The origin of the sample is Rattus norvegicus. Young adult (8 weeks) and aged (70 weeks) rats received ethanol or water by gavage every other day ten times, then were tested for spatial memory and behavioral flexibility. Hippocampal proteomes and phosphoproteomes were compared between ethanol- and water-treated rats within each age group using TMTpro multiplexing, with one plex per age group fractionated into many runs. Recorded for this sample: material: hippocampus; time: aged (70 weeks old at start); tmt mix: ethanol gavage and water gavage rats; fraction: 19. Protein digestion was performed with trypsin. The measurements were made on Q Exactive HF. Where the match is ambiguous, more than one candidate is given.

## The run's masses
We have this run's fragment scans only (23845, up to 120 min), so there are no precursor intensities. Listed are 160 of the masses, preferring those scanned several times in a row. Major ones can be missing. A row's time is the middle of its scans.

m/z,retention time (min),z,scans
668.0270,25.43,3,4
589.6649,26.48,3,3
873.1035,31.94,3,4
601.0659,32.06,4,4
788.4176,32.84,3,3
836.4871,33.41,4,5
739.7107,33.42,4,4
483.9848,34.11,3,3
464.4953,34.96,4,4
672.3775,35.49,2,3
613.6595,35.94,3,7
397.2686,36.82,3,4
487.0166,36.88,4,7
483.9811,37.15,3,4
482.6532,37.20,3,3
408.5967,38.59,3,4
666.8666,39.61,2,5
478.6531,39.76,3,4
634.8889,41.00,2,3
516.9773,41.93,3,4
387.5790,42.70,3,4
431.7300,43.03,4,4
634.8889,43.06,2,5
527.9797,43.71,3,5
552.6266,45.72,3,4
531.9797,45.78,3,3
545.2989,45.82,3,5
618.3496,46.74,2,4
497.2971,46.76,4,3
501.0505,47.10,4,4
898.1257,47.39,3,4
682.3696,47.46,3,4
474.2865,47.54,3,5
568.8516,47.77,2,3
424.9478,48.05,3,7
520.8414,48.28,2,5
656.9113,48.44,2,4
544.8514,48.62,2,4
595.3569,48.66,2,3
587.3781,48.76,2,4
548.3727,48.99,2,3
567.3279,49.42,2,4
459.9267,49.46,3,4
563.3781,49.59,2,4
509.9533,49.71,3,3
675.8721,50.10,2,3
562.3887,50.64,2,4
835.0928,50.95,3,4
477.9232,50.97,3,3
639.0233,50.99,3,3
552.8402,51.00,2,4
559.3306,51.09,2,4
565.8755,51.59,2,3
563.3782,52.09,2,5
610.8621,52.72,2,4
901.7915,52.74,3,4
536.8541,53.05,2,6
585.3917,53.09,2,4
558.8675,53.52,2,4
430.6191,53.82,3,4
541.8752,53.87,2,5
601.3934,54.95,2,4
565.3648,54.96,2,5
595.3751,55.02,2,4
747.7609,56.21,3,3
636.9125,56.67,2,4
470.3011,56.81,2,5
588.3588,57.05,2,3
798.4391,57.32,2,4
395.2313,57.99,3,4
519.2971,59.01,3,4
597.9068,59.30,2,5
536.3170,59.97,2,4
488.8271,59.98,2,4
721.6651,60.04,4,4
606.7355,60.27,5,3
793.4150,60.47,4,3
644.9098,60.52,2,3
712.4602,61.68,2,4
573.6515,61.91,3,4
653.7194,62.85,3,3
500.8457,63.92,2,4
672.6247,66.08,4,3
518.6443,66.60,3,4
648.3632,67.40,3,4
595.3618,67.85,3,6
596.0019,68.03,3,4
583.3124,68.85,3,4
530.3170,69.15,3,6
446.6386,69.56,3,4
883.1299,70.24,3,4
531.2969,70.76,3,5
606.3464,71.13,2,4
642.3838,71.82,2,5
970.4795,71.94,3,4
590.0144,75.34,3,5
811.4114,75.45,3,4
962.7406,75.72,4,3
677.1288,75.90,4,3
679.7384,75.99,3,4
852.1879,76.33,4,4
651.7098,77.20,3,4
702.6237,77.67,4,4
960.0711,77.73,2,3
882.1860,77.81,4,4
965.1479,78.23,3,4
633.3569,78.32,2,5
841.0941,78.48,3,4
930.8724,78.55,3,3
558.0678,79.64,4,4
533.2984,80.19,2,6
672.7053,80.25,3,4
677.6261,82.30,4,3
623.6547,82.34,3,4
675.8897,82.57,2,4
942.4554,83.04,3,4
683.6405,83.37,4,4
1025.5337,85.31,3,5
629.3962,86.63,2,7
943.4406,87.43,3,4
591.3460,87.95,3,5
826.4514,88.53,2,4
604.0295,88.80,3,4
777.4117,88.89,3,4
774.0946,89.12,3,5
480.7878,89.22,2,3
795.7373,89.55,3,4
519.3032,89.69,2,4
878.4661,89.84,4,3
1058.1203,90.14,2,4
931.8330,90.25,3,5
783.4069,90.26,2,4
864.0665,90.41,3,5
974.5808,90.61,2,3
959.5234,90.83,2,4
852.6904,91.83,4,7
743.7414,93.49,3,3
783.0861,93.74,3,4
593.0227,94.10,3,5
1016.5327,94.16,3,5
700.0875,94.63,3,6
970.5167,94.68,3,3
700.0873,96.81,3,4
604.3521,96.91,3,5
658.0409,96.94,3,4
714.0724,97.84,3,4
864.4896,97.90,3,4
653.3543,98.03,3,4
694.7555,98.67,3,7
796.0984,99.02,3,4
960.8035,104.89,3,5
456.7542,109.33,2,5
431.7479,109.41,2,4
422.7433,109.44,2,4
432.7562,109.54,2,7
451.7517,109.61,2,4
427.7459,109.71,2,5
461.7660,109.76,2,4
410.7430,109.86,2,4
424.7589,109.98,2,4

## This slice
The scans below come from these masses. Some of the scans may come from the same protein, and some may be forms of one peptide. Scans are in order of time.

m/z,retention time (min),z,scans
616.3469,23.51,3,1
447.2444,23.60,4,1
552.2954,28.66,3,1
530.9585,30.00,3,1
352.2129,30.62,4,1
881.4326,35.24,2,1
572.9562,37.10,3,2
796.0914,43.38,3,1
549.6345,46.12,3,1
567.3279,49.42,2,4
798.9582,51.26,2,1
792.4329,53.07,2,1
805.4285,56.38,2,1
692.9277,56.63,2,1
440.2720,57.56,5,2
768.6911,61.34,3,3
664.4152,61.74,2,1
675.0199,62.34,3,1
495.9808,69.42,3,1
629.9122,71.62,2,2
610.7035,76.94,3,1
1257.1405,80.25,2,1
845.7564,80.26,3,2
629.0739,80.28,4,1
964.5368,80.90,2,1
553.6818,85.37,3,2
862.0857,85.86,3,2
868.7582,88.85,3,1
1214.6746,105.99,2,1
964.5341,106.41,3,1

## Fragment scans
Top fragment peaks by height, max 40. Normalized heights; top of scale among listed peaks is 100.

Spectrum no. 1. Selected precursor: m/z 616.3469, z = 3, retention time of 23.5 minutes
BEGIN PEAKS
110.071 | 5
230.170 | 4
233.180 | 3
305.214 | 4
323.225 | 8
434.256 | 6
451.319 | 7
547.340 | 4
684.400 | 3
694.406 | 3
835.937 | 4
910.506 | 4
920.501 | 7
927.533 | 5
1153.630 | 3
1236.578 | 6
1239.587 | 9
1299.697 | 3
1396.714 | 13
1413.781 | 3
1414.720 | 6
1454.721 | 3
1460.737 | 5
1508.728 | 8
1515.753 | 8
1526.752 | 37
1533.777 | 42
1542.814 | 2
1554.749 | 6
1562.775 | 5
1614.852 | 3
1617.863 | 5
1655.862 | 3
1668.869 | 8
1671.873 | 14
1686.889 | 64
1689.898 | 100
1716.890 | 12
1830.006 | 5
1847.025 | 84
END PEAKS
Peptide: (tmtpro)-ELHSRPEQDK(tmtpro)
Estimated confidence: 80%
Source protein: Dynactin subunit 2 (Dctn2, Q6AYH5), if the peptide is right
Annotated peaks: 1847.025 (precursor) | 1396.714 (b9) | 451.319 (y1) | 920.501 (y5) | 434.256 (b1) | 110.071 (H immonium) | 927.533 (b5) | 305.214 (tag ion) | 910.506 (b5-NH3) | 547.340 (b2) | 1413.781 (y9) | 1153.630 (b7) | 684.400 (b3) | 694.406 (y3)

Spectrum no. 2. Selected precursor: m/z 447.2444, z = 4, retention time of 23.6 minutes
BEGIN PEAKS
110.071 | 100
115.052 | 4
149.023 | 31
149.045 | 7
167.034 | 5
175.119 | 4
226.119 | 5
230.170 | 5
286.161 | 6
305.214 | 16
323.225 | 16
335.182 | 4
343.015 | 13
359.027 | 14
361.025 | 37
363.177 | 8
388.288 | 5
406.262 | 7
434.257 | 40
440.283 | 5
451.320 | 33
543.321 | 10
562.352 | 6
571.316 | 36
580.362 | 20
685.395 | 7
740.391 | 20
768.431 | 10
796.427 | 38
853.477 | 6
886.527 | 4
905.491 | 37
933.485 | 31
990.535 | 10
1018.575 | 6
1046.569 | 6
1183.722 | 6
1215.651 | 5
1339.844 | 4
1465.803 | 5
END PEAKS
Peptide: (tmtpro)-EHPQHLC(cam)EK(tmtpro)
Estimated confidence: 99%
Source protein: Zinc finger CCHC-type containing 24 (Zcchc24, A0A8I5ZVM8)
Annotated peaks: 110.071 (H immonium) | 434.257 (b1) | 796.427 (b4) | 905.491 (a5) | 571.316 (b2) | 451.320 (y1) | 933.485 (b5) | 580.362 (y2) | 740.391 (y3) | 305.214 (tag ion) | 768.431 (a4) | 990.535 (y5) | 543.321 (a2) | 363.177 (internal HPQ) | 406.262 (a1) | 853.477 (y4) | 562.352 (y2-H2O) | 1046.569 (b6) | 286.161 (b2^2) | 1018.575 (a6) | 226.119 (internal PQ) | 1215.651 (y7)

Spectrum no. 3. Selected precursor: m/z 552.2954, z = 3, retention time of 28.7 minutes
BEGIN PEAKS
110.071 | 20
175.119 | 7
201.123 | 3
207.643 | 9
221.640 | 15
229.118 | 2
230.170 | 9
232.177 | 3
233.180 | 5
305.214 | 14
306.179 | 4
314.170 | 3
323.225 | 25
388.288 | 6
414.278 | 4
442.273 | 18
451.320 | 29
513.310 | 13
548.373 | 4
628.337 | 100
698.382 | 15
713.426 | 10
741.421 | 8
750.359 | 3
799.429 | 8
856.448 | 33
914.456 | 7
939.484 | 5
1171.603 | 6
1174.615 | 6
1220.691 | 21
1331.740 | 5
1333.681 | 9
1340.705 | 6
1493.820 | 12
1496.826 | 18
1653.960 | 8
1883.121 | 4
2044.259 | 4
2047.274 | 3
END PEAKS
Peptide: (tmtpro)-HADIDTSC(cam)K(tmtpro)
Estimated confidence: 99%
Source protein: Nuclear receptor coactivator (Ncoa1, A0A8I6GLM3)
Annotated peaks: 628.337 (b3) | 856.448 (b5) | 451.320 (y1) | 110.071 (H immonium) | 442.273 (b1) | 698.382 (y3) | 221.640 (b1^2) | 305.214 (tag ion) | 513.310 (b2) | 713.426 (a4) | 799.429 (y4) | 741.421 (b4) | 914.456 (y5) | 939.484 (b6-H2O) | 414.278 (a1) | 306.179 (y2^2) | 201.123 (internal DI-CO) | 229.118 (internal DI)

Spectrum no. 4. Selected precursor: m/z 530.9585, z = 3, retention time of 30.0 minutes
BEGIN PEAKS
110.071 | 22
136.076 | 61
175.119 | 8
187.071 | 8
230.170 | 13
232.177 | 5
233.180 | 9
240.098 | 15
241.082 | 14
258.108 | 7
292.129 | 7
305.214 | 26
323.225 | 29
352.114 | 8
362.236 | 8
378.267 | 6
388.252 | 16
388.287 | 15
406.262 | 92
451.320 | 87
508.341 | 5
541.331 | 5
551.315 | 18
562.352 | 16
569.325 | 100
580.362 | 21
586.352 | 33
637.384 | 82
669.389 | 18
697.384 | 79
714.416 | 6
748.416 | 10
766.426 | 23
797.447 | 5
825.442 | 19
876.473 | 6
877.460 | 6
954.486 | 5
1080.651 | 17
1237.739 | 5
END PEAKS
Peptide: (tmtpro)-TYQQEGEK(tmtpro)
Estimated confidence: 99%
Source protein: PNMA family member 2 (Pnma2, D4A068)
Annotated peaks: 569.325 (b2) | 406.262 (b1) | 451.320 (y1) | 637.384 (y3) | 697.384 (b3) | 136.076 (Y immonium) | 305.214 (tag ion) | 766.426 (y4) | 580.362 (y2) | 825.442 (b4) | 669.389 (a3) | 551.315 (b2-H2O) | 562.352 (y2-H2O) | 240.098 (internal QE-H2O) | 748.416 (y4-H2O) | 187.071 (internal EG) | 258.108 (internal QE) | 292.129 (internal YQ) | 378.267 (a1) | 877.460 (y5-NH3) | 876.473 (y5-H2O) | 541.331 (a2) | 797.447 (a4) | 954.486 (b5)

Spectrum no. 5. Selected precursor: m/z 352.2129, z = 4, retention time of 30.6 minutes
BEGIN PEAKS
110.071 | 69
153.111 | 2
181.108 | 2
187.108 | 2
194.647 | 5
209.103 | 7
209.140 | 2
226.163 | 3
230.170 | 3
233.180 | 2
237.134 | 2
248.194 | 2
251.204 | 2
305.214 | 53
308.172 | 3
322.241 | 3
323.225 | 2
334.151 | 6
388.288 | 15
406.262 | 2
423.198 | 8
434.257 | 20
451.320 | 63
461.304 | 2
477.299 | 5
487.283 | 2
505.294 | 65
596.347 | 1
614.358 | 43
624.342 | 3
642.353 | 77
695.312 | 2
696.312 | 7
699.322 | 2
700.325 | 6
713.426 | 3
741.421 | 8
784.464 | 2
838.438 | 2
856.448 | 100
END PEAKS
Peptide: (tmtpro)-EAHVDVK(tmtpro)
Estimated confidence: 99%
Source protein: Succinate--CoA ligase [ADP-forming] subunit beta, mitochondrial (Sucla2, F1LM47)
Annotated peaks: 856.448 (b5) | 642.353 (b3) | 110.071 (H immonium) | 505.294 (b2) | 451.320 (y1) | 305.214 (tag ion) | 614.358 (a3) | 434.257 (b1) | 741.421 (b4) | 423.198 (internal AHVD) | 209.103 (internal AH) | 477.299 (a2) | 226.163 (y1^2) | 308.172 (internal AHV) | 713.426 (a4) | 624.342 (b3-H2O) | 237.134 (internal HV) | 838.438 (b5-H2O) | 406.262 (a1) | 209.140 (internal HV-CO) | 487.283 (b2-H2O) | 181.108 (internal AH-CO)

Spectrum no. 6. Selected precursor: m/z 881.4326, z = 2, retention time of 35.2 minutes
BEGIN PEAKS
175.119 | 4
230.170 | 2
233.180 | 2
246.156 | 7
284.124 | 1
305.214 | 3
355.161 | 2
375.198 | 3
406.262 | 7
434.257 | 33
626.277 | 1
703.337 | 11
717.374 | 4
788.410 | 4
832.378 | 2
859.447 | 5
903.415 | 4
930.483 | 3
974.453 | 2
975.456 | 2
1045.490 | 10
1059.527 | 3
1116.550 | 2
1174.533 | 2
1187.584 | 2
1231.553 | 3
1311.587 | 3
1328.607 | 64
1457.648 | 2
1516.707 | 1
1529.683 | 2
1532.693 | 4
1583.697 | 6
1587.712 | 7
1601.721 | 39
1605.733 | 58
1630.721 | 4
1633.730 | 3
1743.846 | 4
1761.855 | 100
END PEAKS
Peptide: (tmtpro)-EPGEAAAEGAAEEAR
Estimated confidence: 99%
Source protein: Golgi resident protein GCP60 (Acbd3, Q7TNY6)
Annotated peaks: 1761.855 (precursor) | 1328.607 (y14) | 434.257 (b1) | 703.337 (y7) | 1045.490 (y11) | 406.262 (a1) | 246.156 (y2) | 859.447 (b6) | 717.374 (b4) | 175.119 (y1) | 903.415 (y9) | 788.410 (b5) | 1059.527 (b8) | 930.483 (b7) | 1311.587 (y14-NH3) | 1231.553 (y13) | 375.198 (y3) | 305.214 (tag ion) | 832.378 (y8) | 975.456 (y10 isotope) | 1116.550 (b9) | 1187.584 (b10) | 974.453 (y10) | 1174.533 (y12) | 355.161 (internal PGEA) | 1516.707 (b13) | 284.124 (internal PGE)

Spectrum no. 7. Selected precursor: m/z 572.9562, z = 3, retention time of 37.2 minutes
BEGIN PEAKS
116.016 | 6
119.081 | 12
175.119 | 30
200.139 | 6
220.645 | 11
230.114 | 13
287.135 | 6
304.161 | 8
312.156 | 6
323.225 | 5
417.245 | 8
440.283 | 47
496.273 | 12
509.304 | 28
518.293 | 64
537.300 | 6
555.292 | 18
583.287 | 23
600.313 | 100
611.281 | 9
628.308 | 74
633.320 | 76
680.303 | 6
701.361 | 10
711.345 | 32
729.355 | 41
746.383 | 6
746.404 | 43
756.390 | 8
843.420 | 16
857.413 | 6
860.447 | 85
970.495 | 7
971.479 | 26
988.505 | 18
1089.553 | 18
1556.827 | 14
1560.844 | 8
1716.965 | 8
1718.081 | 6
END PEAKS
Peptide: (tmtpro)-C(cam)YTQNIDTLER
Estimated confidence: 99%
Source protein: NAD-dependent protein deacetylase sirtuin-2 (Sirt2, Q5RJQ4)
Annotated peaks: 600.313 (a2) | 860.447 (y7) | 633.320 (y5) | 628.308 (b2) | 518.293 (y4) | 746.404 (y6) | 729.355 (b3) | 711.345 (b3-H2O) | 175.119 (y1) | 971.479 (y8-NH3) | 1089.553 (y9) | 988.505 (y8) | 843.420 (y7-NH3) | 230.114 (internal TQ) | 701.361 (a3) | 304.161 (y2) | 417.245 (y3) | 970.495 (y8-H2O) | 857.413 (b4) | 287.135 (y2-NH3)

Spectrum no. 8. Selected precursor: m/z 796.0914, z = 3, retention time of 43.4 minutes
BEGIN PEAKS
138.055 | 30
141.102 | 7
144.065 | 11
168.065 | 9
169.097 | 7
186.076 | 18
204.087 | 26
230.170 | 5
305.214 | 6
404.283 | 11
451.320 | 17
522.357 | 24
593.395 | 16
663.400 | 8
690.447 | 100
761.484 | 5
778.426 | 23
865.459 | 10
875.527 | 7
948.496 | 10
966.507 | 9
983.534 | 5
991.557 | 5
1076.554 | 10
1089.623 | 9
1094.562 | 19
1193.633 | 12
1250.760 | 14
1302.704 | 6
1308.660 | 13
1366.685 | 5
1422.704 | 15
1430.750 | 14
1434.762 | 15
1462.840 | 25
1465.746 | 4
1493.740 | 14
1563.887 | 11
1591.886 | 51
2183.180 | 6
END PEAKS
Peptide: (tmtpro)-VSTADSTQVDGGAPAAK(tmtpro) with O-linked sugar of composition HexNAc1 (+203.079 Da) (unlocalised)
Estimated confidence: 90%
Source protein: Band 4.1-like protein 1 (Epb41l1, Q9WTP0)
Annotated peaks: 690.447 (y4) | 138.055 (ox HexNAc fragment) | 204.087 (ox HexNAc) | 522.357 (y2) | 778.426 (b5) | 1094.562 (b8) | 186.076 (ox HexNAc-H2O) | 451.320 (y1) | 593.395 (y3) | 1422.704 (b12) | 1493.740 (b13) | 1308.660 (b10) | 1193.633 (b9) | 404.283 (b1) | 144.065 (ox HexNAc fragment) | 865.459 (b6) | 948.496 (b7-H2O) | 1076.554 (b8-H2O) | 168.065 (ox HexNAc-2H2O) | 1089.623 (y9) | 966.507 (b7) | 663.400 (b4) | 875.527 (y7) | 141.102 (internal AP-CO) | 169.097 (internal AP) | 305.214 (tag ion) | 2183.180 (Y0) | 761.484 (y5) | 1465.746 (a13)

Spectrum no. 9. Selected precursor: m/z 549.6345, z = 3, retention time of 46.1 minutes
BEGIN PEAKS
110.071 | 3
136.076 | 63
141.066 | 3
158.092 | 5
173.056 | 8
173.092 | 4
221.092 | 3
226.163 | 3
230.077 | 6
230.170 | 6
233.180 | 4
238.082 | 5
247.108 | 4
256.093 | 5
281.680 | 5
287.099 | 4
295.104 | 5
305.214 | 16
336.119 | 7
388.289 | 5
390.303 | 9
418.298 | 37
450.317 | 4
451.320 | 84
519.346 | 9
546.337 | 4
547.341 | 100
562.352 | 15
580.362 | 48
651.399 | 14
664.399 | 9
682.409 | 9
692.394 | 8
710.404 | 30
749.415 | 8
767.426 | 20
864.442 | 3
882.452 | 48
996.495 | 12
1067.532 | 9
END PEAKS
Peptide: (tmtpro)-LEYGDNAEK(tmtpro)
Estimated confidence: 99%
Source protein: RNA transcription, translation and transport factor protein (Rtraf, A0A8I6GBA2)
Annotated peaks: 547.341 (b2) | 451.320 (y1) | 136.076 (Y immonium) | 580.362 (y2) | 882.452 (b5) | 418.298 (b1) | 710.404 (b3) | 767.426 (b4) | 305.214 (tag ion) | 562.352 (y2-H2O) | 651.399 (y3) | 996.495 (b6) | 519.346 (a2) | 1067.532 (b7) | 682.409 (a3) | 390.303 (a1) | 173.056 (internal GD) | 692.394 (b3-H2O) | 749.415 (b4-H2O) | 336.119 (internal YGD) | 230.077 (internal DN) | 281.680 (y2-H2O^2) | 287.099 (internal GDN) | 864.442 (b5-H2O) | 226.163 (y1^2) | 221.092 (internal YG)

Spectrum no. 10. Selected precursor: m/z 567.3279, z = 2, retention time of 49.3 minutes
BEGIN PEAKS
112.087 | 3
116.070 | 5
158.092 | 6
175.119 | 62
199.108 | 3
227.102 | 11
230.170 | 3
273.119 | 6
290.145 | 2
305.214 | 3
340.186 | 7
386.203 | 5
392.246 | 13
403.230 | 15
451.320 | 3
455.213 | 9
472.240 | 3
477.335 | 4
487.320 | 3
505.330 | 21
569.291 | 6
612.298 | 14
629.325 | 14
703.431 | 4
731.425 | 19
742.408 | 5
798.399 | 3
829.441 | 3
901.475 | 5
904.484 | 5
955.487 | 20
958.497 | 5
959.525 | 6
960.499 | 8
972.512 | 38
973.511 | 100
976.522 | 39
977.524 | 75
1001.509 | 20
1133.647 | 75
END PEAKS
Peptide: (tmtpro)-SLPELDR
Estimated confidence: 99%
Source protein: Band 4.1-like protein 1 (Epb41l1, Q9WTP0)
Annotated peaks: 1133.647 (precursor) | 175.119 (y1) | 505.330 (b2) | 731.425 (b4) | 403.230 (y3) | 612.298 (y5-NH3) | 629.325 (y5) | 392.246 (b1) | 455.213 (internal PELD) | 340.186 (internal LPE) | 273.119 (y2-NH3) | 158.092 (y1-NH3) | 386.203 (y3-NH3) | 742.408 (y6) | 477.335 (a2) | 703.431 (a4) | 112.087 (R-NH3 immonium) | 305.214 (tag ion) | 487.320 (b2-H2O) | 290.145 (y2)

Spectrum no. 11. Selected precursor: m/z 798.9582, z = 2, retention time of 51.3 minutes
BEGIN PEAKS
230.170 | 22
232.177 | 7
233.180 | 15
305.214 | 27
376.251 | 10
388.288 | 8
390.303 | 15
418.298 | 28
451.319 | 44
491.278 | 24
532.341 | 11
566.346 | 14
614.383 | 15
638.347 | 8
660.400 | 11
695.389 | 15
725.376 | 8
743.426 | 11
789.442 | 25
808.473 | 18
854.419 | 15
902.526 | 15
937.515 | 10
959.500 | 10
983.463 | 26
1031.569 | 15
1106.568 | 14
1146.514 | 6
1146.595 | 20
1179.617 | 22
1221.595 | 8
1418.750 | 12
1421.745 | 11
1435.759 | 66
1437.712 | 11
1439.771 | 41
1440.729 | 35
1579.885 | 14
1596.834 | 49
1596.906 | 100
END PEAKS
Peptide: (tmtpro)-INQELEDK(tmtpro)
Estimated confidence: 99%
Source protein: Brain-enriched guanylate kinase-associated protein (Begain, O88881)
Annotated peaks: 1596.906 (precursor) | 451.319 (y1) | 418.298 (b1) | 305.214 (tag ion) | 789.442 (b4) | 1179.617 (y7) | 1146.595 (b7) | 808.473 (y4) | 902.526 (b5) | 390.303 (a1) | 695.389 (y3) | 1031.569 (b6) | 566.346 (y2) | 532.341 (b2) | 660.400 (b3) | 937.515 (y5)
Likely also present: (tmtpro)-ADFSEEYK(tmtpro) (2+, m/z 798.92): 491.278 (b2) | 614.383 (y2) | 638.347 (b3) | 725.376 (b4) | 743.426 (y3) | 854.419 (b5) | 959.500 (y5) | 983.463 (b6) | 1106.568 (y6) | 1221.595 (y7)

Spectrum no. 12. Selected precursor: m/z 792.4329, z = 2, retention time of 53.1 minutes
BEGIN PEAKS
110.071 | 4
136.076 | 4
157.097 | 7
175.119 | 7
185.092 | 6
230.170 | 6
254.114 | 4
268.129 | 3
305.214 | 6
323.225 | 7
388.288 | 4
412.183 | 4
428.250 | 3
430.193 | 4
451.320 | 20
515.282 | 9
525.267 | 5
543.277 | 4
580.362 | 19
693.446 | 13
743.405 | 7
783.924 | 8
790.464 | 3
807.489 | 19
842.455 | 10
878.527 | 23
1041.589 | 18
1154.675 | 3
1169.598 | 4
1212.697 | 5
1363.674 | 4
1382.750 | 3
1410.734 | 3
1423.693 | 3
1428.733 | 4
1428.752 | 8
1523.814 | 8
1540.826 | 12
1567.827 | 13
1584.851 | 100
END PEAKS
Peptide: SPSTGLYANLEK(tmtpro)
Estimated confidence: 99%
Source protein: NAD-dependent protein deacetylase sirtuin-2 (Sirt2, Q5RJQ4)
Annotated peaks: 878.527 (y5) | 451.320 (y1) | 580.362 (y2) | 807.489 (y4) | 1041.589 (y6) | 693.446 (y3) | 515.282 (a6) | 783.924 (precursor-NH3^2) | 157.097 (a2) | 185.092 (b2) | 305.214 (tag ion) | 525.267 (b6-H2O) | 412.183 (b5-H2O) | 430.193 (b5) | 136.076 (Y immonium) | 254.114 (b3-H2O) | 543.277 (b6) | 790.464 (y4-NH3) | 1382.750 (y10-NH3) | 1154.675 (y7)

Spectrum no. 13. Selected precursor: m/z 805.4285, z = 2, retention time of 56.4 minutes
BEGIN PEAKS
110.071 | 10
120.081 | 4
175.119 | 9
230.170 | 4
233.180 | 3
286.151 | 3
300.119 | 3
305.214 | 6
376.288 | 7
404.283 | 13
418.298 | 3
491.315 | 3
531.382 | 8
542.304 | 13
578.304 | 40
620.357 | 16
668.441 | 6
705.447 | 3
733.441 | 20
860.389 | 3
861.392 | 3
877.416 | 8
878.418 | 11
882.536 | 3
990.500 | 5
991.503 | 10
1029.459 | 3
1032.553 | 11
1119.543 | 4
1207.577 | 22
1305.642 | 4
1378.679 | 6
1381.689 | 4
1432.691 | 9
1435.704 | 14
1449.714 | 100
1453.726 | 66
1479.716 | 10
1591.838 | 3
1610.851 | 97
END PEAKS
Peptide: (tmtpro)-VSELPSDFQQR
Estimated confidence: 99%
Source protein: Brain-enriched guanylate kinase-associated protein (Begain, O88881)
Annotated peaks: 578.304 (y4) | 733.441 (b4) | 620.357 (b3) | 404.283 (b1) | 1032.553 (b7) | 175.119 (y1) | 877.416 (y7) | 376.288 (a1) | 305.214 (tag ion) | 990.500 (y8) | 1119.543 (y9) | 120.081 (F immonium) | 491.315 (b2) | 286.151 (y2-NH3) | 705.447 (a4) | 860.389 (y7-NH3) | 300.119 (internal PSD)

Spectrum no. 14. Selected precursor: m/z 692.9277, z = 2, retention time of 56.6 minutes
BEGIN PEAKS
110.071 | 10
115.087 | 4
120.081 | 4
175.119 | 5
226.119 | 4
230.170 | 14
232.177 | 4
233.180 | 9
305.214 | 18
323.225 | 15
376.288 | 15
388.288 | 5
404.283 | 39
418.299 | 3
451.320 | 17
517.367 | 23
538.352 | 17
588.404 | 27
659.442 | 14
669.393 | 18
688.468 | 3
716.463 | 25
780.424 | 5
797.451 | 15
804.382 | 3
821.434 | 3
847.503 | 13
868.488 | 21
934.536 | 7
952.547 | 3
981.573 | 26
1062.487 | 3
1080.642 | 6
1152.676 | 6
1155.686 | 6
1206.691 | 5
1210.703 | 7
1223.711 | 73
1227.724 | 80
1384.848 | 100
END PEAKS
Peptide: (tmtpro)-VLAQMSK(tmtpro)
Estimated confidence: 99%
Source protein: Transmembrane protein 94 (Tmem94, A0A8I6AA40)
Annotated peaks: 1384.848 (precursor) | 404.283 (b1) | 588.404 (b3) | 981.573 (y6) | 716.463 (b4) | 517.367 (b2) | 868.488 (y5) | 669.393 (y3) | 305.214 (tag ion) | 538.352 (y2) | 451.320 (y1) | 376.288 (a1) | 797.451 (y4) | 847.503 (b5) | 934.536 (b6) | 780.424 (y4-NH3) | 688.468 (a4)

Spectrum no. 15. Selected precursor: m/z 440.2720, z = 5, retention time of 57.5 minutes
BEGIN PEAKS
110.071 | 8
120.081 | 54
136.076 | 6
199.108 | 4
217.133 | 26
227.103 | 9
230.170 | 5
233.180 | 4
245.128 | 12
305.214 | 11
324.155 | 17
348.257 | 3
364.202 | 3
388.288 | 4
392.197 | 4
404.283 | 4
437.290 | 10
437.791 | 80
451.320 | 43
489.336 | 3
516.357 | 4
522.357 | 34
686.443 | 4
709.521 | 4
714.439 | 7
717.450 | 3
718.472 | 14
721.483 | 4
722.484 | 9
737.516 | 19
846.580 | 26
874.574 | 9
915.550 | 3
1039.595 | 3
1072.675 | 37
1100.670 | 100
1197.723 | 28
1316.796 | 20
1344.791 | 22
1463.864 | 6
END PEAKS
Peptide: (tmtpro)-K(tmtpro)HPEPFFALAK(tmtpro)
Estimated confidence: 99%
Source protein: NAD-dependent protein deacetylase sirtuin-2 (Sirt2, Q5RJQ4)
Annotated peaks: 1100.670 (b4) | 437.791 (b2^2) | 120.081 (F immonium) | 451.320 (y1) | 1072.675 (a4) | 522.357 (y2) | 1197.723 (b5) | 217.133 (internal PF-CO) | 846.580 (a2) | 1344.791 (b6) | 1316.796 (a6) | 737.516 (b1) | 324.155 (internal PEP) | 245.128 (internal PF) | 305.214 (tag ion) | 874.574 (b2) | 227.103 (internal PE) | 110.071 (H immonium) | 199.108 (internal PE-CO) | 709.521 (a1) | 392.197 (internal PFF)

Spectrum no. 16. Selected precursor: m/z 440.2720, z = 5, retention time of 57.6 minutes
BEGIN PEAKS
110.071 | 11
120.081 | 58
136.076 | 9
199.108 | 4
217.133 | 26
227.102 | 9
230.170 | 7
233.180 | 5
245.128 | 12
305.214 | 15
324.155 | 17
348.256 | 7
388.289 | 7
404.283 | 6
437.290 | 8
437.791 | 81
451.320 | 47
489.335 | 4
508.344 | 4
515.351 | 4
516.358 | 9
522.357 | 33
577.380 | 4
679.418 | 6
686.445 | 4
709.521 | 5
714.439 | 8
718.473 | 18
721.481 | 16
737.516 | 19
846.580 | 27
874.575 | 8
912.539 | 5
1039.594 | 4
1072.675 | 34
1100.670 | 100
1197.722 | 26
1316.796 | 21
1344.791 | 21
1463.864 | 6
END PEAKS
Same precursor as scan 15 and at about the same time. Shared peaks include scan 15's b1, b2, b2^2, b4, b5, b6, y1 and y2.
Peptide: (tmtpro)-K(tmtpro)HPEPFFALAK(tmtpro)
Estimated confidence: 99%
Source protein: NAD-dependent protein deacetylase sirtuin-2 (Sirt2, Q5RJQ4)
Annotated peaks: 1100.670 (b4) | 437.791 (b2^2) | 120.081 (F immonium) | 451.320 (y1) | 1072.675 (a4) | 522.357 (y2) | 846.580 (a2) | 217.133 (internal PF-CO) | 1197.722 (b5) | 1316.796 (a6) | 1344.791 (b6) | 737.516 (b1) | 324.155 (internal PEP) | 305.214 (tag ion) | 245.128 (internal PF) | 110.071 (H immonium) | 227.102 (internal PE) | 874.575 (b2) | 709.521 (a1) | 199.108 (internal PE-CO)

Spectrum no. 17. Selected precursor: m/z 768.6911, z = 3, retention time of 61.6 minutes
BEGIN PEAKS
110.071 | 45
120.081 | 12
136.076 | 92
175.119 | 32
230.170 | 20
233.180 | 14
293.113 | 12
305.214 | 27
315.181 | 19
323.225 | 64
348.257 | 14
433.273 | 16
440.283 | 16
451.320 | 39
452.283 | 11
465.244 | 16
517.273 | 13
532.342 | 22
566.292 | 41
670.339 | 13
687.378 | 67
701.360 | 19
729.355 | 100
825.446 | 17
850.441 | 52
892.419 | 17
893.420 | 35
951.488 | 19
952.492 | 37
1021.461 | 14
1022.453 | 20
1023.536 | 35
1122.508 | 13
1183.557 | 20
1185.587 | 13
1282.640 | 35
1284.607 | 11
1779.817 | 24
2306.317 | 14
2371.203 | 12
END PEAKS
Peptide: (tmtpro)-C(cam)TYYETC(cam)ATYGLNVER
Estimated confidence: 99%
Source protein: Arf-GAP with GTPase, ANK repeat and PH domain-containing protein 3 (Agap3, A0A0G2K2D4)
Annotated peaks: 729.355 (b3) | 136.076 (Y immonium) | 687.378 (y6) | 850.441 (y7) | 566.292 (b2) | 175.119 (y1) | 305.214 (tag ion) | 951.488 (y8) | 701.360 (a3) | 892.419 (b4) | 465.244 (b1) | 1021.461 (b5) | 517.273 (y4) | 1122.508 (b6) | 293.113 (internal YE)

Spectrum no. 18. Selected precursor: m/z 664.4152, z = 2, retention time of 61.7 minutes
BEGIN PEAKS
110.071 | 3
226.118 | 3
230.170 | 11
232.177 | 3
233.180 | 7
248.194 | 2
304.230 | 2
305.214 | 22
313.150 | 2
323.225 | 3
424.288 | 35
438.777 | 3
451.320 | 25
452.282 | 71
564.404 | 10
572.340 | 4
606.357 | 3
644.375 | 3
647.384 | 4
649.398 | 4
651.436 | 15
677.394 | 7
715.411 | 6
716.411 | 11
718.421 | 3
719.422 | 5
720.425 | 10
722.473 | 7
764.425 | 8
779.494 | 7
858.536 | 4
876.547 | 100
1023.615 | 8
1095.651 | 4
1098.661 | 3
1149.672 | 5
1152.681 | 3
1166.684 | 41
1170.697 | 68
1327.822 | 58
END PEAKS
Peptide: (tmtpro)-FPGASLK(tmtpro)
Estimated confidence: 99%
Source protein: Isoleucine--tRNA ligase, cytoplasmic (Iars1, F1LS86)
Annotated peaks: 876.547 (y6) | 452.282 (b1) | 1327.822 (precursor) | 424.288 (a1) | 451.320 (y1) | 305.214 (tag ion) | 651.436 (y3) | 564.404 (y2) | 764.425 (b5) | 677.394 (b4) | 779.494 (y5) | 722.473 (y4) | 858.536 (y6-H2O) | 649.398 (a4) | 606.357 (b3) | 438.777 (y6^2) | 226.118 (internal PGA) | 313.150 (internal PGAS)

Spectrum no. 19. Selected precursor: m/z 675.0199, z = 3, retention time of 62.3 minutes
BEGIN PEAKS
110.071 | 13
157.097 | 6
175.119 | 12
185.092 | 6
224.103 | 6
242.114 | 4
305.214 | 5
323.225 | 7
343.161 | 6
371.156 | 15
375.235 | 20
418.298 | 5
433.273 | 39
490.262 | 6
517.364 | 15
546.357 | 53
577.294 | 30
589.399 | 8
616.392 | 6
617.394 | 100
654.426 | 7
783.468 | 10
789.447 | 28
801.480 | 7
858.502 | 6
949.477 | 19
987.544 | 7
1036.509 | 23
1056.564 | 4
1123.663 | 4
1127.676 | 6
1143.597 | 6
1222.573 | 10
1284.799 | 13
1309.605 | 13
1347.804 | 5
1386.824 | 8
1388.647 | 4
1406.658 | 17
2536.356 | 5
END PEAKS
Peptide: (tmtpro)-QLAPSGESC(cam)IVSDSLR
Estimated confidence: 99%
Source protein: Dendrin (Ddn, P50617)
Annotated peaks: 617.394 (b3) | 546.357 (b2) | 433.273 (b1) | 577.294 (y5) | 789.447 (y7) | 1036.509 (y9) | 375.235 (y3) | 949.477 (y8) | 1406.658 (y13) | 371.156 (internal PSGE) | 1309.605 (y12) | 175.119 (y1) | 1222.573 (y11) | 783.468 (b5-H2O) | 589.399 (a3) | 801.480 (b5) | 987.544 (b7) | 185.092 (internal PS) | 224.103 (internal PSG-H2O) | 490.262 (y4) | 157.097 (internal PS-CO) | 858.502 (b6) | 305.214 (tag ion) | 1388.647 (y13-H2O) | 1056.564 (b8-H2O) | 242.114 (internal PSG)

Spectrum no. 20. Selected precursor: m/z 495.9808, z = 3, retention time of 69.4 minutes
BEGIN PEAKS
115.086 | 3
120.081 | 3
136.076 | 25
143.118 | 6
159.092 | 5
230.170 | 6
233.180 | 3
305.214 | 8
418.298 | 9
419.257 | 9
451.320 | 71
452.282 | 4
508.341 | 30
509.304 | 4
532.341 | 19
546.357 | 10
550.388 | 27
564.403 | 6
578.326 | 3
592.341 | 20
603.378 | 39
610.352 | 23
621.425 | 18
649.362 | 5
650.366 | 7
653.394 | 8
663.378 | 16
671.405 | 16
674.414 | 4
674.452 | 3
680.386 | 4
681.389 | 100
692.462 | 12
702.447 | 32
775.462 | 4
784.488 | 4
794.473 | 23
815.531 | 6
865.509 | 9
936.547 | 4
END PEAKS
Peptide: (tmtpro)-FGTAIAAVK(tmtpro)
Estimated confidence: 99%
Source protein: Integrin alpha-1 (Itga1, P18614)
Annotated peaks: 681.389 (b4) | 451.320 (y1) | 550.388 (y2) | 610.352 (b3) | 794.473 (b5) | 592.341 (b3-H2O) | 621.425 (y3) | 663.378 (b4-H2O) | 692.462 (y4) | 865.509 (b6) | 305.214 (tag ion) | 653.394 (a4) | 936.547 (b7) | 452.282 (b1) | 509.304 (b2) | 674.452 (y4-H2O) | 120.081 (F immonium)

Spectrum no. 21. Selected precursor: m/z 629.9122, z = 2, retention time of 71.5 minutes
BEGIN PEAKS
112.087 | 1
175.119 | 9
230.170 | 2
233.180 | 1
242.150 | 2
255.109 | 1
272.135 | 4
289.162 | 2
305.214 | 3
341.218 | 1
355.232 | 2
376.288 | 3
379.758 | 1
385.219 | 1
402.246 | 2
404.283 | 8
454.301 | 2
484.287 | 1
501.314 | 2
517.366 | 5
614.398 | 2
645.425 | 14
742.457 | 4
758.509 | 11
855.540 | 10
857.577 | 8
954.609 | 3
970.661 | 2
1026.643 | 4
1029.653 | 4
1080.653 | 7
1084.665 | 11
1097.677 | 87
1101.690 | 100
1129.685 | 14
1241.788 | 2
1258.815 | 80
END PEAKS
Peptide: (tmtpro)-VIQIVINR
Estimated confidence: 99%
Source protein: AP-2 complex subunit alpha-2 (Ap2a2, P18484)
Annotated peaks: 1258.815 (precursor) | 645.425 (b3) | 758.509 (b4) | 855.540 (y7) | 175.119 (y1) | 404.283 (b1) | 857.577 (b5) | 517.366 (b2) | 272.135 (y2-NH3) | 742.457 (y6) | 376.288 (a1) | 305.214 (tag ion) | 454.301 (internal IQIV) | 355.232 (internal IQI) | 970.661 (b6) | 614.398 (y5) | 501.314 (y4) | 289.162 (y2) | 402.246 (y3) | 385.219 (y3-NH3) | 112.087 (R-NH3 immonium) | 484.287 (y4-NH3) | 341.218 (internal QIV)

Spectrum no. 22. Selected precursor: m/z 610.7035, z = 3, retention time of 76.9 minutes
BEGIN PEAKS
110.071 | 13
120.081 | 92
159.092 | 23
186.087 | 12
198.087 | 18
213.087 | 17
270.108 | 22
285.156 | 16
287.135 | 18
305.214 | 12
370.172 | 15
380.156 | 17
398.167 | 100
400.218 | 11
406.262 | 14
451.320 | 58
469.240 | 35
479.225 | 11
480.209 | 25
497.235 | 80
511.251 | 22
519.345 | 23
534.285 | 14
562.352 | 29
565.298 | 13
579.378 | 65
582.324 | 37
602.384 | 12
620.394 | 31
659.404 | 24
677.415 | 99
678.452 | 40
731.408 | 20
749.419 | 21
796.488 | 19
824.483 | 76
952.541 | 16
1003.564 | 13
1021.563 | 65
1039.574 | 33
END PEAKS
Peptide: (tmtpro)-TITGFQSLVQK(tmtpro)
Estimated confidence: 99%
Source protein: Myotubularin related protein 10 (Mtmr10, G3V810)
Annotated peaks: 677.415 (b4) | 120.081 (F immonium) | 824.483 (b5) | 1021.563 (b7-H2O) | 579.378 (y2) | 451.320 (y1) | 678.452 (y3) | 1039.574 (b7) | 620.394 (b3) | 562.352 (y2-NH3) | 659.404 (b4-H2O) | 519.345 (b2) | 796.488 (a5) | 952.541 (b6) | 406.262 (b1) | 305.214 (tag ion) | 602.384 (b3-H2O)

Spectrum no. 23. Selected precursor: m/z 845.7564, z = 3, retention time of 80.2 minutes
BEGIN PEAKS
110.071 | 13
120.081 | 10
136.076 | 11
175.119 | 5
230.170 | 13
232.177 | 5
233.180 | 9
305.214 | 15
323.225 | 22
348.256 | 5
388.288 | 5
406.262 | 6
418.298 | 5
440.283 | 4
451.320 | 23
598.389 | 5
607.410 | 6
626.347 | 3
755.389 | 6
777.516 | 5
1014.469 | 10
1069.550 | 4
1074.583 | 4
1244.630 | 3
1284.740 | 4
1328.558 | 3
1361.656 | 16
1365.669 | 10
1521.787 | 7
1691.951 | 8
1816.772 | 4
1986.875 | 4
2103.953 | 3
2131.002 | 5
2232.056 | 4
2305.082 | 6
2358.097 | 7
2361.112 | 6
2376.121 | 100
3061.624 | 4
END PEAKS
Peptide: (tmtpro)-TGYESGDYEMLGEGLGVK(tmtpro) and a sodium ion in place of a proton (+21.982 Da), position not fixed by the fragments
Estimated confidence: 40%
Source protein: Dynactin subunit 2 (Dctn2, Q6AYH5), if the peptide is right
Annotated peaks: 451.320 (y1) | 305.214 (tag ion) | 136.076 (Y immonium) | 1014.469 (b7) | 1521.787 (y11) | 607.410 (y3) | 755.389 (b4) | 406.262 (b1) | 777.516 (y5) | 626.347 (b3)

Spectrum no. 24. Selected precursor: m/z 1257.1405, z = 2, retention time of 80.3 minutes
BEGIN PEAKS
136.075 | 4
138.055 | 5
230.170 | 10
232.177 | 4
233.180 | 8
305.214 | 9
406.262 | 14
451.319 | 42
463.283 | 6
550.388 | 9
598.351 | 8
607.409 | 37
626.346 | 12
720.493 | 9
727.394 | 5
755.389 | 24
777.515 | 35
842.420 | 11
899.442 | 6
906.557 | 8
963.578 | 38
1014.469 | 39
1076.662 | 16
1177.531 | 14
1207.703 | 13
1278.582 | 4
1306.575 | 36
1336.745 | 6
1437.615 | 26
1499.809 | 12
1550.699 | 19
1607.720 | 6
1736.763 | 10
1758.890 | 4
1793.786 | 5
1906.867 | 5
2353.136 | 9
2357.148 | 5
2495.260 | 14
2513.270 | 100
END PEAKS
Peptide: (tmtpro)-TGYESGDYEMLGEGLGVK(tmtpro)
Estimated confidence: 99%
Source protein: Dynactin subunit 2 (Dctn2, Q6AYH5)
Annotated peaks: 2513.270 (precursor) | 451.319 (y1) | 1014.469 (b7) | 963.578 (y7) | 607.409 (y3) | 1306.575 (b9) | 777.515 (y5) | 1437.615 (b10) | 755.389 (b4) | 1550.699 (b11) | 1076.662 (y8) | 406.262 (b1) | 1177.531 (b8) | 1207.703 (y9) | 626.346 (b3) | 1499.809 (y11) | 842.420 (b5) | 1736.763 (b13) | 720.493 (y4) | 550.388 (y2) | 305.214 (tag ion) | 906.557 (y6) | 598.351 (a3) | 463.283 (b2) | 1607.720 (b12) | 1336.745 (y10) | 899.442 (b6) | 1793.786 (b14) | 1906.867 (b15) | 727.394 (a4) | 1758.890 (y14) | 1278.582 (a9) | 136.075 (Y immonium)

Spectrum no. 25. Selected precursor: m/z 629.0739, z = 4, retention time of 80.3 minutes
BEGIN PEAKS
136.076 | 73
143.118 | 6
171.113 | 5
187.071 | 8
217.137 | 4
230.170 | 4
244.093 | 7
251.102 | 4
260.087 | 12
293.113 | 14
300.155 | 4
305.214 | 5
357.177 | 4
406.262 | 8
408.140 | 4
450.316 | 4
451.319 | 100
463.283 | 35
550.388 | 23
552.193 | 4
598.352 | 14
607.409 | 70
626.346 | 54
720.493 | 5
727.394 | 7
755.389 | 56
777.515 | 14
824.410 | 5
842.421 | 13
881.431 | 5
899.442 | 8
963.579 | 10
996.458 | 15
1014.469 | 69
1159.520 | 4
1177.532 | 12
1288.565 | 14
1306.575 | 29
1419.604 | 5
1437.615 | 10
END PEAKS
Same neutral mass as scan 24, at another charge and at about the same time. Shared peaks include scan 24's b9, b10, y1, y2, y3, y4, y5 and y7.
Peptide: (tmtpro)-TGYESGDYEMLGEGLGVK(tmtpro)
Estimated confidence: 99%
Source protein: Dynactin subunit 2 (Dctn2, Q6AYH5)
Annotated peaks: 451.319 (y1) | 136.076 (Y immonium) | 607.409 (y3) | 1014.469 (b7) | 755.389 (b4) | 626.346 (b3) | 463.283 (b2) | 1306.575 (b9) | 550.388 (y2) | 996.458 (b7-H2O) | 293.113 (internal YE) | 598.352 (a3) | 1288.565 (b9-H2O) | 777.515 (y5) | 842.421 (b5) | 1177.532 (b8) | 260.087 (internal SGD) | 963.579 (y7) | 1437.615 (b10) | 187.071 (internal GE) | 406.262 (b1) | 899.442 (b6) | 244.093 (internal GEG) | 727.394 (a4) | 143.118 (internal LG-CO) | 720.493 (y4) | 824.410 (b5-H2O) | 1419.604 (b10-H2O) | 171.113 (internal LG) | 305.214 (tag ion) | 881.431 (b6-H2O) | 1159.520 (b8-H2O) | 357.177 (internal LGEG) | 408.140 (internal DYE) | 300.155 (internal LGE)

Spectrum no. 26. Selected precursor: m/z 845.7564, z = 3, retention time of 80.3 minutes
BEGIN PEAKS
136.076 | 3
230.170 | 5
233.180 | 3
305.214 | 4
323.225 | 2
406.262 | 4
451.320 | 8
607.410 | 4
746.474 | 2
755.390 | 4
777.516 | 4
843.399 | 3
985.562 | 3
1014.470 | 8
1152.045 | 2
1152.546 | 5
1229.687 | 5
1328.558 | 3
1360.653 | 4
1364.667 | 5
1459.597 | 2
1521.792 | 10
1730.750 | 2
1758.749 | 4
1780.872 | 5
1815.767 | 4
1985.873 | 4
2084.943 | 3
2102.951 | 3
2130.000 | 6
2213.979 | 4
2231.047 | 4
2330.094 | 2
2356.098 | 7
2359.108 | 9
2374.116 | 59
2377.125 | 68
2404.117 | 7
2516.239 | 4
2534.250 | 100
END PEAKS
Against scan 25, the neutral mass is about 21.98 Da heavier. The peaks in common include that scan's b1, b4, b7, y1, y3 and y5. Shifted by that mass: that scan's b9 to 1328.558, b10 to 1459.597.
Peptide: (tmtpro)-TGYESGDYEMLGEGLGVK(tmtpro), carrying a sodium ion in place of a proton (+21.982 Da) at an undetermined site
Estimated confidence: 90%
Source protein: Dynactin subunit 2 (Dctn2, Q6AYH5)
Annotated peaks: 1521.792 (y11) | 1014.470 (b7) | 451.320 (y1) | 2130.000 (y17) | 1780.872 (y14) | 607.410 (y3) | 755.390 (b4) | 1985.873 (b16) | 1758.749 (b13) | 777.516 (y5) | 305.214 (tag ion) | 406.262 (b1) | 1815.767 (b14) | 2084.943 (b17) | 136.076 (Y immonium) | 1328.558 (b9) | 1459.597 (b10) | 1730.750 (a13)

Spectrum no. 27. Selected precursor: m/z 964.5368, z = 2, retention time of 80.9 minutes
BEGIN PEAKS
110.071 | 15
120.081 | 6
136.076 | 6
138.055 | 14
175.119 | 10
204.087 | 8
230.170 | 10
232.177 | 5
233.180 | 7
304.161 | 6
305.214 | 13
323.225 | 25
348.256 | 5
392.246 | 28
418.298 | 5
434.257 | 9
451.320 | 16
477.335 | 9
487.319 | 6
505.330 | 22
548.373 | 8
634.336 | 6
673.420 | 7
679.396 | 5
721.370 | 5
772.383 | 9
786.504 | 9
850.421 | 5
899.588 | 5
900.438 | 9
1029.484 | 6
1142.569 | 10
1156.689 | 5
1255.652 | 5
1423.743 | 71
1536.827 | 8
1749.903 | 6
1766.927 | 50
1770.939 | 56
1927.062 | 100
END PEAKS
Peptide: (tmtpro)-SIPAIIEQPLEEER
Estimated confidence: 99%
Source protein: Intraflagellar transport protein 70B (Ift70b, B2RYD6)
Annotated peaks: 1423.743 (y12) | 392.246 (b1) | 505.330 (b2) | 305.214 (tag ion) | 175.119 (y1) | 1142.569 (y9) | 900.438 (y7) | 772.383 (y6) | 786.504 (b5) | 477.335 (a2) | 1536.827 (y13) | 673.420 (b4) | 487.319 (b2-H2O) | 1029.484 (y8) | 304.161 (y2) | 1156.689 (b8) | 1255.652 (y10) | 899.588 (b6)

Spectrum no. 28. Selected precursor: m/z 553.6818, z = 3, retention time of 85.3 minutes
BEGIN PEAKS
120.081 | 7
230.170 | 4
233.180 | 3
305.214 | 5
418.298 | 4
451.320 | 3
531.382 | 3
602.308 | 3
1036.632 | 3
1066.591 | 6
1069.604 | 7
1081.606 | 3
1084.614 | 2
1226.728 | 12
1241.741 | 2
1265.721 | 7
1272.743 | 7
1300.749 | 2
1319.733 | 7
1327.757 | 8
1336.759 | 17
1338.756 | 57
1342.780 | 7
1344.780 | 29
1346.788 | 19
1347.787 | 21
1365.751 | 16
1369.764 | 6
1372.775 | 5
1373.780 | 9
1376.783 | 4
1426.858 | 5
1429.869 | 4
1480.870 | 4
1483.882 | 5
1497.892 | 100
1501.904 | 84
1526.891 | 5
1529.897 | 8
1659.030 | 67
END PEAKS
Peptide: (tmtpro)-LLLQLEATK(tmtpro) plus a sodium ion in place of a proton (+21.982 Da), site not determined
Estimated confidence: 25%
Source protein: Dynactin subunit 2 (Dctn2, Q6AYH5), if the peptide is right
Annotated peaks: 1659.030 (precursor) | 305.214 (tag ion) | 418.298 (b1) | 1036.632 (b6) | 531.382 (b2) | 451.320 (y1) | 1241.741 (y8)

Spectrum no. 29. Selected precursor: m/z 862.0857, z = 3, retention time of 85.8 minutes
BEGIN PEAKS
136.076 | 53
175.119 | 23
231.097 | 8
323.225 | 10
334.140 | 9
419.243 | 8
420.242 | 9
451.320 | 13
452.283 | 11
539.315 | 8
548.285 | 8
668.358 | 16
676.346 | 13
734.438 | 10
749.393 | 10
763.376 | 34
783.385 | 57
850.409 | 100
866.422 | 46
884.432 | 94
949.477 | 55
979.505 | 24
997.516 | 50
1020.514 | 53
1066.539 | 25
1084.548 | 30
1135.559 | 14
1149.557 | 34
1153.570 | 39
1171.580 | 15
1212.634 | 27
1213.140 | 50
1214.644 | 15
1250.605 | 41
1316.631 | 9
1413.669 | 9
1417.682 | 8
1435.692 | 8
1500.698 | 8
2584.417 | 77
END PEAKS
Peptide: (tmtpro)-FSEDTLSSYTEAVSSQEMLR
Estimated confidence: 99%
Source protein: Transmembrane protein 94 (Tmem94, A0A8I6AA40)
Annotated peaks: 850.409 (y7) | 884.432 (b5) | 783.385 (b4) | 949.477 (y8) | 136.076 (Y immonium) | 1020.514 (y9) | 997.516 (b6) | 866.422 (b5-H2O) | 1250.605 (y11) | 1153.570 (b8-H2O) | 763.376 (y6) | 1149.557 (y10) | 1084.548 (b7) | 1066.539 (b7-H2O) | 979.505 (b6-H2O) | 175.119 (y1) | 668.358 (b3) | 1171.580 (b8) | 676.346 (y5) | 452.283 (b1) | 1316.631 (b9-H2O) | 1413.669 (y12) | 548.285 (y4) | 419.243 (y3) | 231.097 (internal TE) | 1500.698 (y13) | 1417.682 (b10-H2O) | 539.315 (b2) | 1435.692 (b10)

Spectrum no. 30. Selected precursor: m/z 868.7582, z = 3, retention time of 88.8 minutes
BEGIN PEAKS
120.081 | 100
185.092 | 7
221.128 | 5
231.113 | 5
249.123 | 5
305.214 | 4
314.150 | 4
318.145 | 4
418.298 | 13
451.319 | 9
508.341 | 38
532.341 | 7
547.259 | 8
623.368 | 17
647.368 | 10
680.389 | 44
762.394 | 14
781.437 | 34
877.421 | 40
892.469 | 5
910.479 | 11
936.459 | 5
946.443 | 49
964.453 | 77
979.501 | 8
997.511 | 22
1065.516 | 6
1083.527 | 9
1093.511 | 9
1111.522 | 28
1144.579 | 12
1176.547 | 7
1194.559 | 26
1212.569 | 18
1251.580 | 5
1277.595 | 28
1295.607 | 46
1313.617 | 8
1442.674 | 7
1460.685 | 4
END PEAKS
Peptide: (tmtpro)-INDDDSFTTFFSETGN(deam)GK(tmtpro)
Estimated confidence: 99%
Source protein: Tubulin alpha-8 chain (Tuba8, Q6AY56)
Annotated peaks: 120.081 (F immonium) | 964.453 (b6) | 946.443 (b6-H2O) | 1295.607 (b9-H2O) | 680.389 (y4) | 877.421 (b5) | 508.341 (y2) | 781.437 (y5) | 1111.522 (b7) | 1194.559 (b8-H2O) | 997.511 (y7) | 1212.569 (b8) | 623.368 (y3) | 762.394 (b4) | 418.298 (b1) | 1144.579 (y8) | 910.479 (y6) | 647.368 (b3) | 451.319 (y1) | 1093.511 (b7-H2O) | 1083.527 (a7) | 1313.617 (b9) | 979.501 (y7-H2O) | 532.341 (b2) | 1442.674 (b10-H2O) | 892.469 (y6-H2O) | 249.123 (internal FT) | 221.128 (internal FT-CO) | 936.459 (a6) | 231.113 (internal FT-H2O) | 1460.685 (b10) | 305.214 (tag ion)

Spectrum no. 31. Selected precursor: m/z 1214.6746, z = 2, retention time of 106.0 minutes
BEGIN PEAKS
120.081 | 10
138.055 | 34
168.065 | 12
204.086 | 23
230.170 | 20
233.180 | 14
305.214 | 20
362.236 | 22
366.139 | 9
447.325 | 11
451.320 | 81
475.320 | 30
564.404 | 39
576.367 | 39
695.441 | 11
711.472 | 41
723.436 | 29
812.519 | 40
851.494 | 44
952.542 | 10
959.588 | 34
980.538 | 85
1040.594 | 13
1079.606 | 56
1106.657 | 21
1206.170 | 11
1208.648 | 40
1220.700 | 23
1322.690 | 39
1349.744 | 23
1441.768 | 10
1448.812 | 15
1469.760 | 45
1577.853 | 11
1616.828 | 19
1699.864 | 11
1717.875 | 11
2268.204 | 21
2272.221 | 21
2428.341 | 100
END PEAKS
Peptide: (tmtpro)-GLTFQEVENFFTFLK(tmtpro)
Estimated confidence: 99%
Source protein: Calcium uptake protein 1, mitochondrial (Micu1, Q6P6Q9)
Annotated peaks: 2428.341 (precursor) | 980.538 (b6) | 451.320 (y1) | 1079.606 (b7) | 1469.760 (b10) | 851.494 (b5) | 711.472 (y3) | 1208.648 (b8) | 812.519 (y4) | 564.404 (y2) | 1322.690 (b9) | 576.367 (b3) | 959.588 (y5) | 475.320 (b2) | 723.436 (b4) | 1220.700 (y7) | 1349.744 (y8) | 362.236 (b1) | 1106.657 (y6) | 305.214 (tag ion) | 1616.828 (b11) | 1448.812 (y9) | 1206.170 (precursor-NH3^2) | 695.441 (a4) | 1717.875 (b12) | 447.325 (a2) | 1699.864 (b12-H2O) | 1577.853 (y10) | 1441.768 (a10) | 120.081 (F immonium) | 952.542 (a6)

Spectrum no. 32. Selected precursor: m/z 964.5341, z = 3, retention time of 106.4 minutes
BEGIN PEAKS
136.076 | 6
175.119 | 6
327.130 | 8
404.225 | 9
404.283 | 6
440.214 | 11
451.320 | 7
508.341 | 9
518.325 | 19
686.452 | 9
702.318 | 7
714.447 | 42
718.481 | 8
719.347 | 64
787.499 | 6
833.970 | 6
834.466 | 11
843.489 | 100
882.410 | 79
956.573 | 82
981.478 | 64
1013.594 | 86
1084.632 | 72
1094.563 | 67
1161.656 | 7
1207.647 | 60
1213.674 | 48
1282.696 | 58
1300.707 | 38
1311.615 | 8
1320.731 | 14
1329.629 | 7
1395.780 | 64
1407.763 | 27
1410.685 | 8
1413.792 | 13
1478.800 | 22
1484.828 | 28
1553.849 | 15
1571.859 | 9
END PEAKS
Peptide: (tmtpro)-VNPVEIGAESLASLLIVYPW(diox)TQR
Estimated confidence: 85%
Source protein: Zero beta-globin (Q63011)
Annotated peaks: 843.489 (b5) | 1013.594 (b7) | 956.573 (b6) | 882.410 (y6) | 1084.632 (b8) | 1094.563 (y8) | 981.478 (y7) | 719.347 (y5) | 1395.780 (b11-H2O) | 1207.647 (y9) | 1282.696 (b10-H2O) | 1213.674 (b9) | 714.447 (b4) | 1300.707 (b10) | 1484.828 (b12) | 1407.763 (y11) | 1478.800 (y12) | 518.325 (b2) | 1553.849 (b13-H2O) | 1320.731 (y10) | 1413.792 (b11) | 440.214 (internal NPVE) | 686.452 (a4) | 404.225 (y3) | 1571.859 (b13) | 702.318 (y5-NH3) | 404.283 (b1) | 175.119 (y1) | 136.076 (Y immonium)

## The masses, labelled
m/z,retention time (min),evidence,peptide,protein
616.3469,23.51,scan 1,(tmtpro)-ELHSRPEQDK(tmtpro) (uncertain),"Dctn2, if the peptide is right"
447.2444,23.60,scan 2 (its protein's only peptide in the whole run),(tmtpro)-EHPQHLC(cam)EK(tmtpro),Zcchc24 (rests on one peptide)
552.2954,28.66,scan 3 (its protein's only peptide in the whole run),(tmtpro)-HADIDTSC(cam)K(tmtpro),Ncoa1 (rests on one peptide)
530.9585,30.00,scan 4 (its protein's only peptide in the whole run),(tmtpro)-TYQQEGEK(tmtpro),Pnma2 (rests on one peptide)
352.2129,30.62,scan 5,(tmtpro)-EAHVDVK(tmtpro),Sucla2
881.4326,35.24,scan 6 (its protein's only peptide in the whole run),(tmtpro)-EPGEAAAEGAAEEAR,Acbd3 (rests on one peptide)
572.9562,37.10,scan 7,(tmtpro)-C(cam)YTQNIDTLER,Sirt2
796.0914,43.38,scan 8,(tmtpro)-VSTADSTQVDGGAPAAK(tmtpro) with O-linked sugar of composition HexNAc1 (+203.079 Da); the site is not settled,Epb41l1
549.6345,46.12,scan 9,(tmtpro)-LEYGDNAEK(tmtpro),Rtraf
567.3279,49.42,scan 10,(tmtpro)-SLPELDR,Epb41l1
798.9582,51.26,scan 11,(tmtpro)-INQELEDK(tmtpro),Begain
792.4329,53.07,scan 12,SPSTGLYANLEK(tmtpro),Sirt2
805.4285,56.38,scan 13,(tmtpro)-VSELPSDFQQR,Begain
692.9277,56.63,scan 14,(tmtpro)-VLAQMSK(tmtpro),Tmem94
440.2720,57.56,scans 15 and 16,(tmtpro)-K(tmtpro)HPEPFFALAK(tmtpro),Sirt2
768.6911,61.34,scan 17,(tmtpro)-C(cam)TYYETC(cam)ATYGLNVER,Agap3
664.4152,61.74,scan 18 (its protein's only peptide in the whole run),(tmtpro)-FPGASLK(tmtpro),Iars1 (rests on one peptide)
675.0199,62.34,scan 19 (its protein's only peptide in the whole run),(tmtpro)-QLAPSGESC(cam)IVSDSLR,Ddn (rests on one peptide)
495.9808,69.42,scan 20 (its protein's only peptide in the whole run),(tmtpro)-FGTAIAAVK(tmtpro),Itga1 (rests on one peptide)
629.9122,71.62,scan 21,(tmtpro)-VIQIVINR,Ap2a2
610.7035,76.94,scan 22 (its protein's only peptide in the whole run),(tmtpro)-TITGFQSLVQK(tmtpro),Mtmr10 (rests on one peptide)
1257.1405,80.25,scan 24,(tmtpro)-TGYESGDYEMLGEGLGVK(tmtpro),Dctn2
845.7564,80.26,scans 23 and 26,(tmtpro)-TGYESGDYEMLGEGLGVK(tmtpro) with a sodium ion in place of a proton (+21.982 Da) (unlocalised),Dctn2
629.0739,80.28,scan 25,(tmtpro)-TGYESGDYEMLGEGLGVK(tmtpro),Dctn2
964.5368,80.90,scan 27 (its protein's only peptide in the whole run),(tmtpro)-SIPAIIEQPLEEER,Ift70b (rests on one peptide)
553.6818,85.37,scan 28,(tmtpro)-LLLQLEATK(tmtpro) + a sodium ion in place of a proton (+21.982 Da) (site open) (only a guess),"Dctn2, if the peptide is right"
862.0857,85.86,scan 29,(tmtpro)-FSEDTLSSYTEAVSSQEMLR,Tmem94
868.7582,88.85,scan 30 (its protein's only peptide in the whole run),(tmtpro)-INDDDSFTTFFSETGN(deam)GK(tmtpro),Tuba8 (rests on one peptide)
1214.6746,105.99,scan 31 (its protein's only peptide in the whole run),(tmtpro)-GLTFQEVENFFTFLK(tmtpro),Micu1 (rests on one peptide)
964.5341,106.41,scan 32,(tmtpro)-VNPVEIGAESLASLLIVYPW(diox)TQR,Zero beta-globin (Q63011)

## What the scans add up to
- Scans 7, 12, 15 and 16: 3 peptides of NAD-dependent protein deacetylase sirtuin-2 (Sirt2, Q5RJQ4). These scans cover residues 61-72, 89-99 and 127-137 of its 350 residues.
- Scans 8 and 10: 2 peptides of Band 4.1-like protein 1 (Epb41l1, Q9WTP0). These scans cover residues 639-645 and 720-736 of its 879 residues.
- Scans 11 and 13: 2 peptides of Brain-enriched guanylate kinase-associated protein (Begain, O88881). These scans cover residues 89-96 and 162-172 of its 611 residues.
- Scans 14 and 29: 2 peptides of Transmembrane protein 94 (Tmem94, A0A8I6AA40). These scans cover residues 399-405 and 415-434 of its 1414 residues.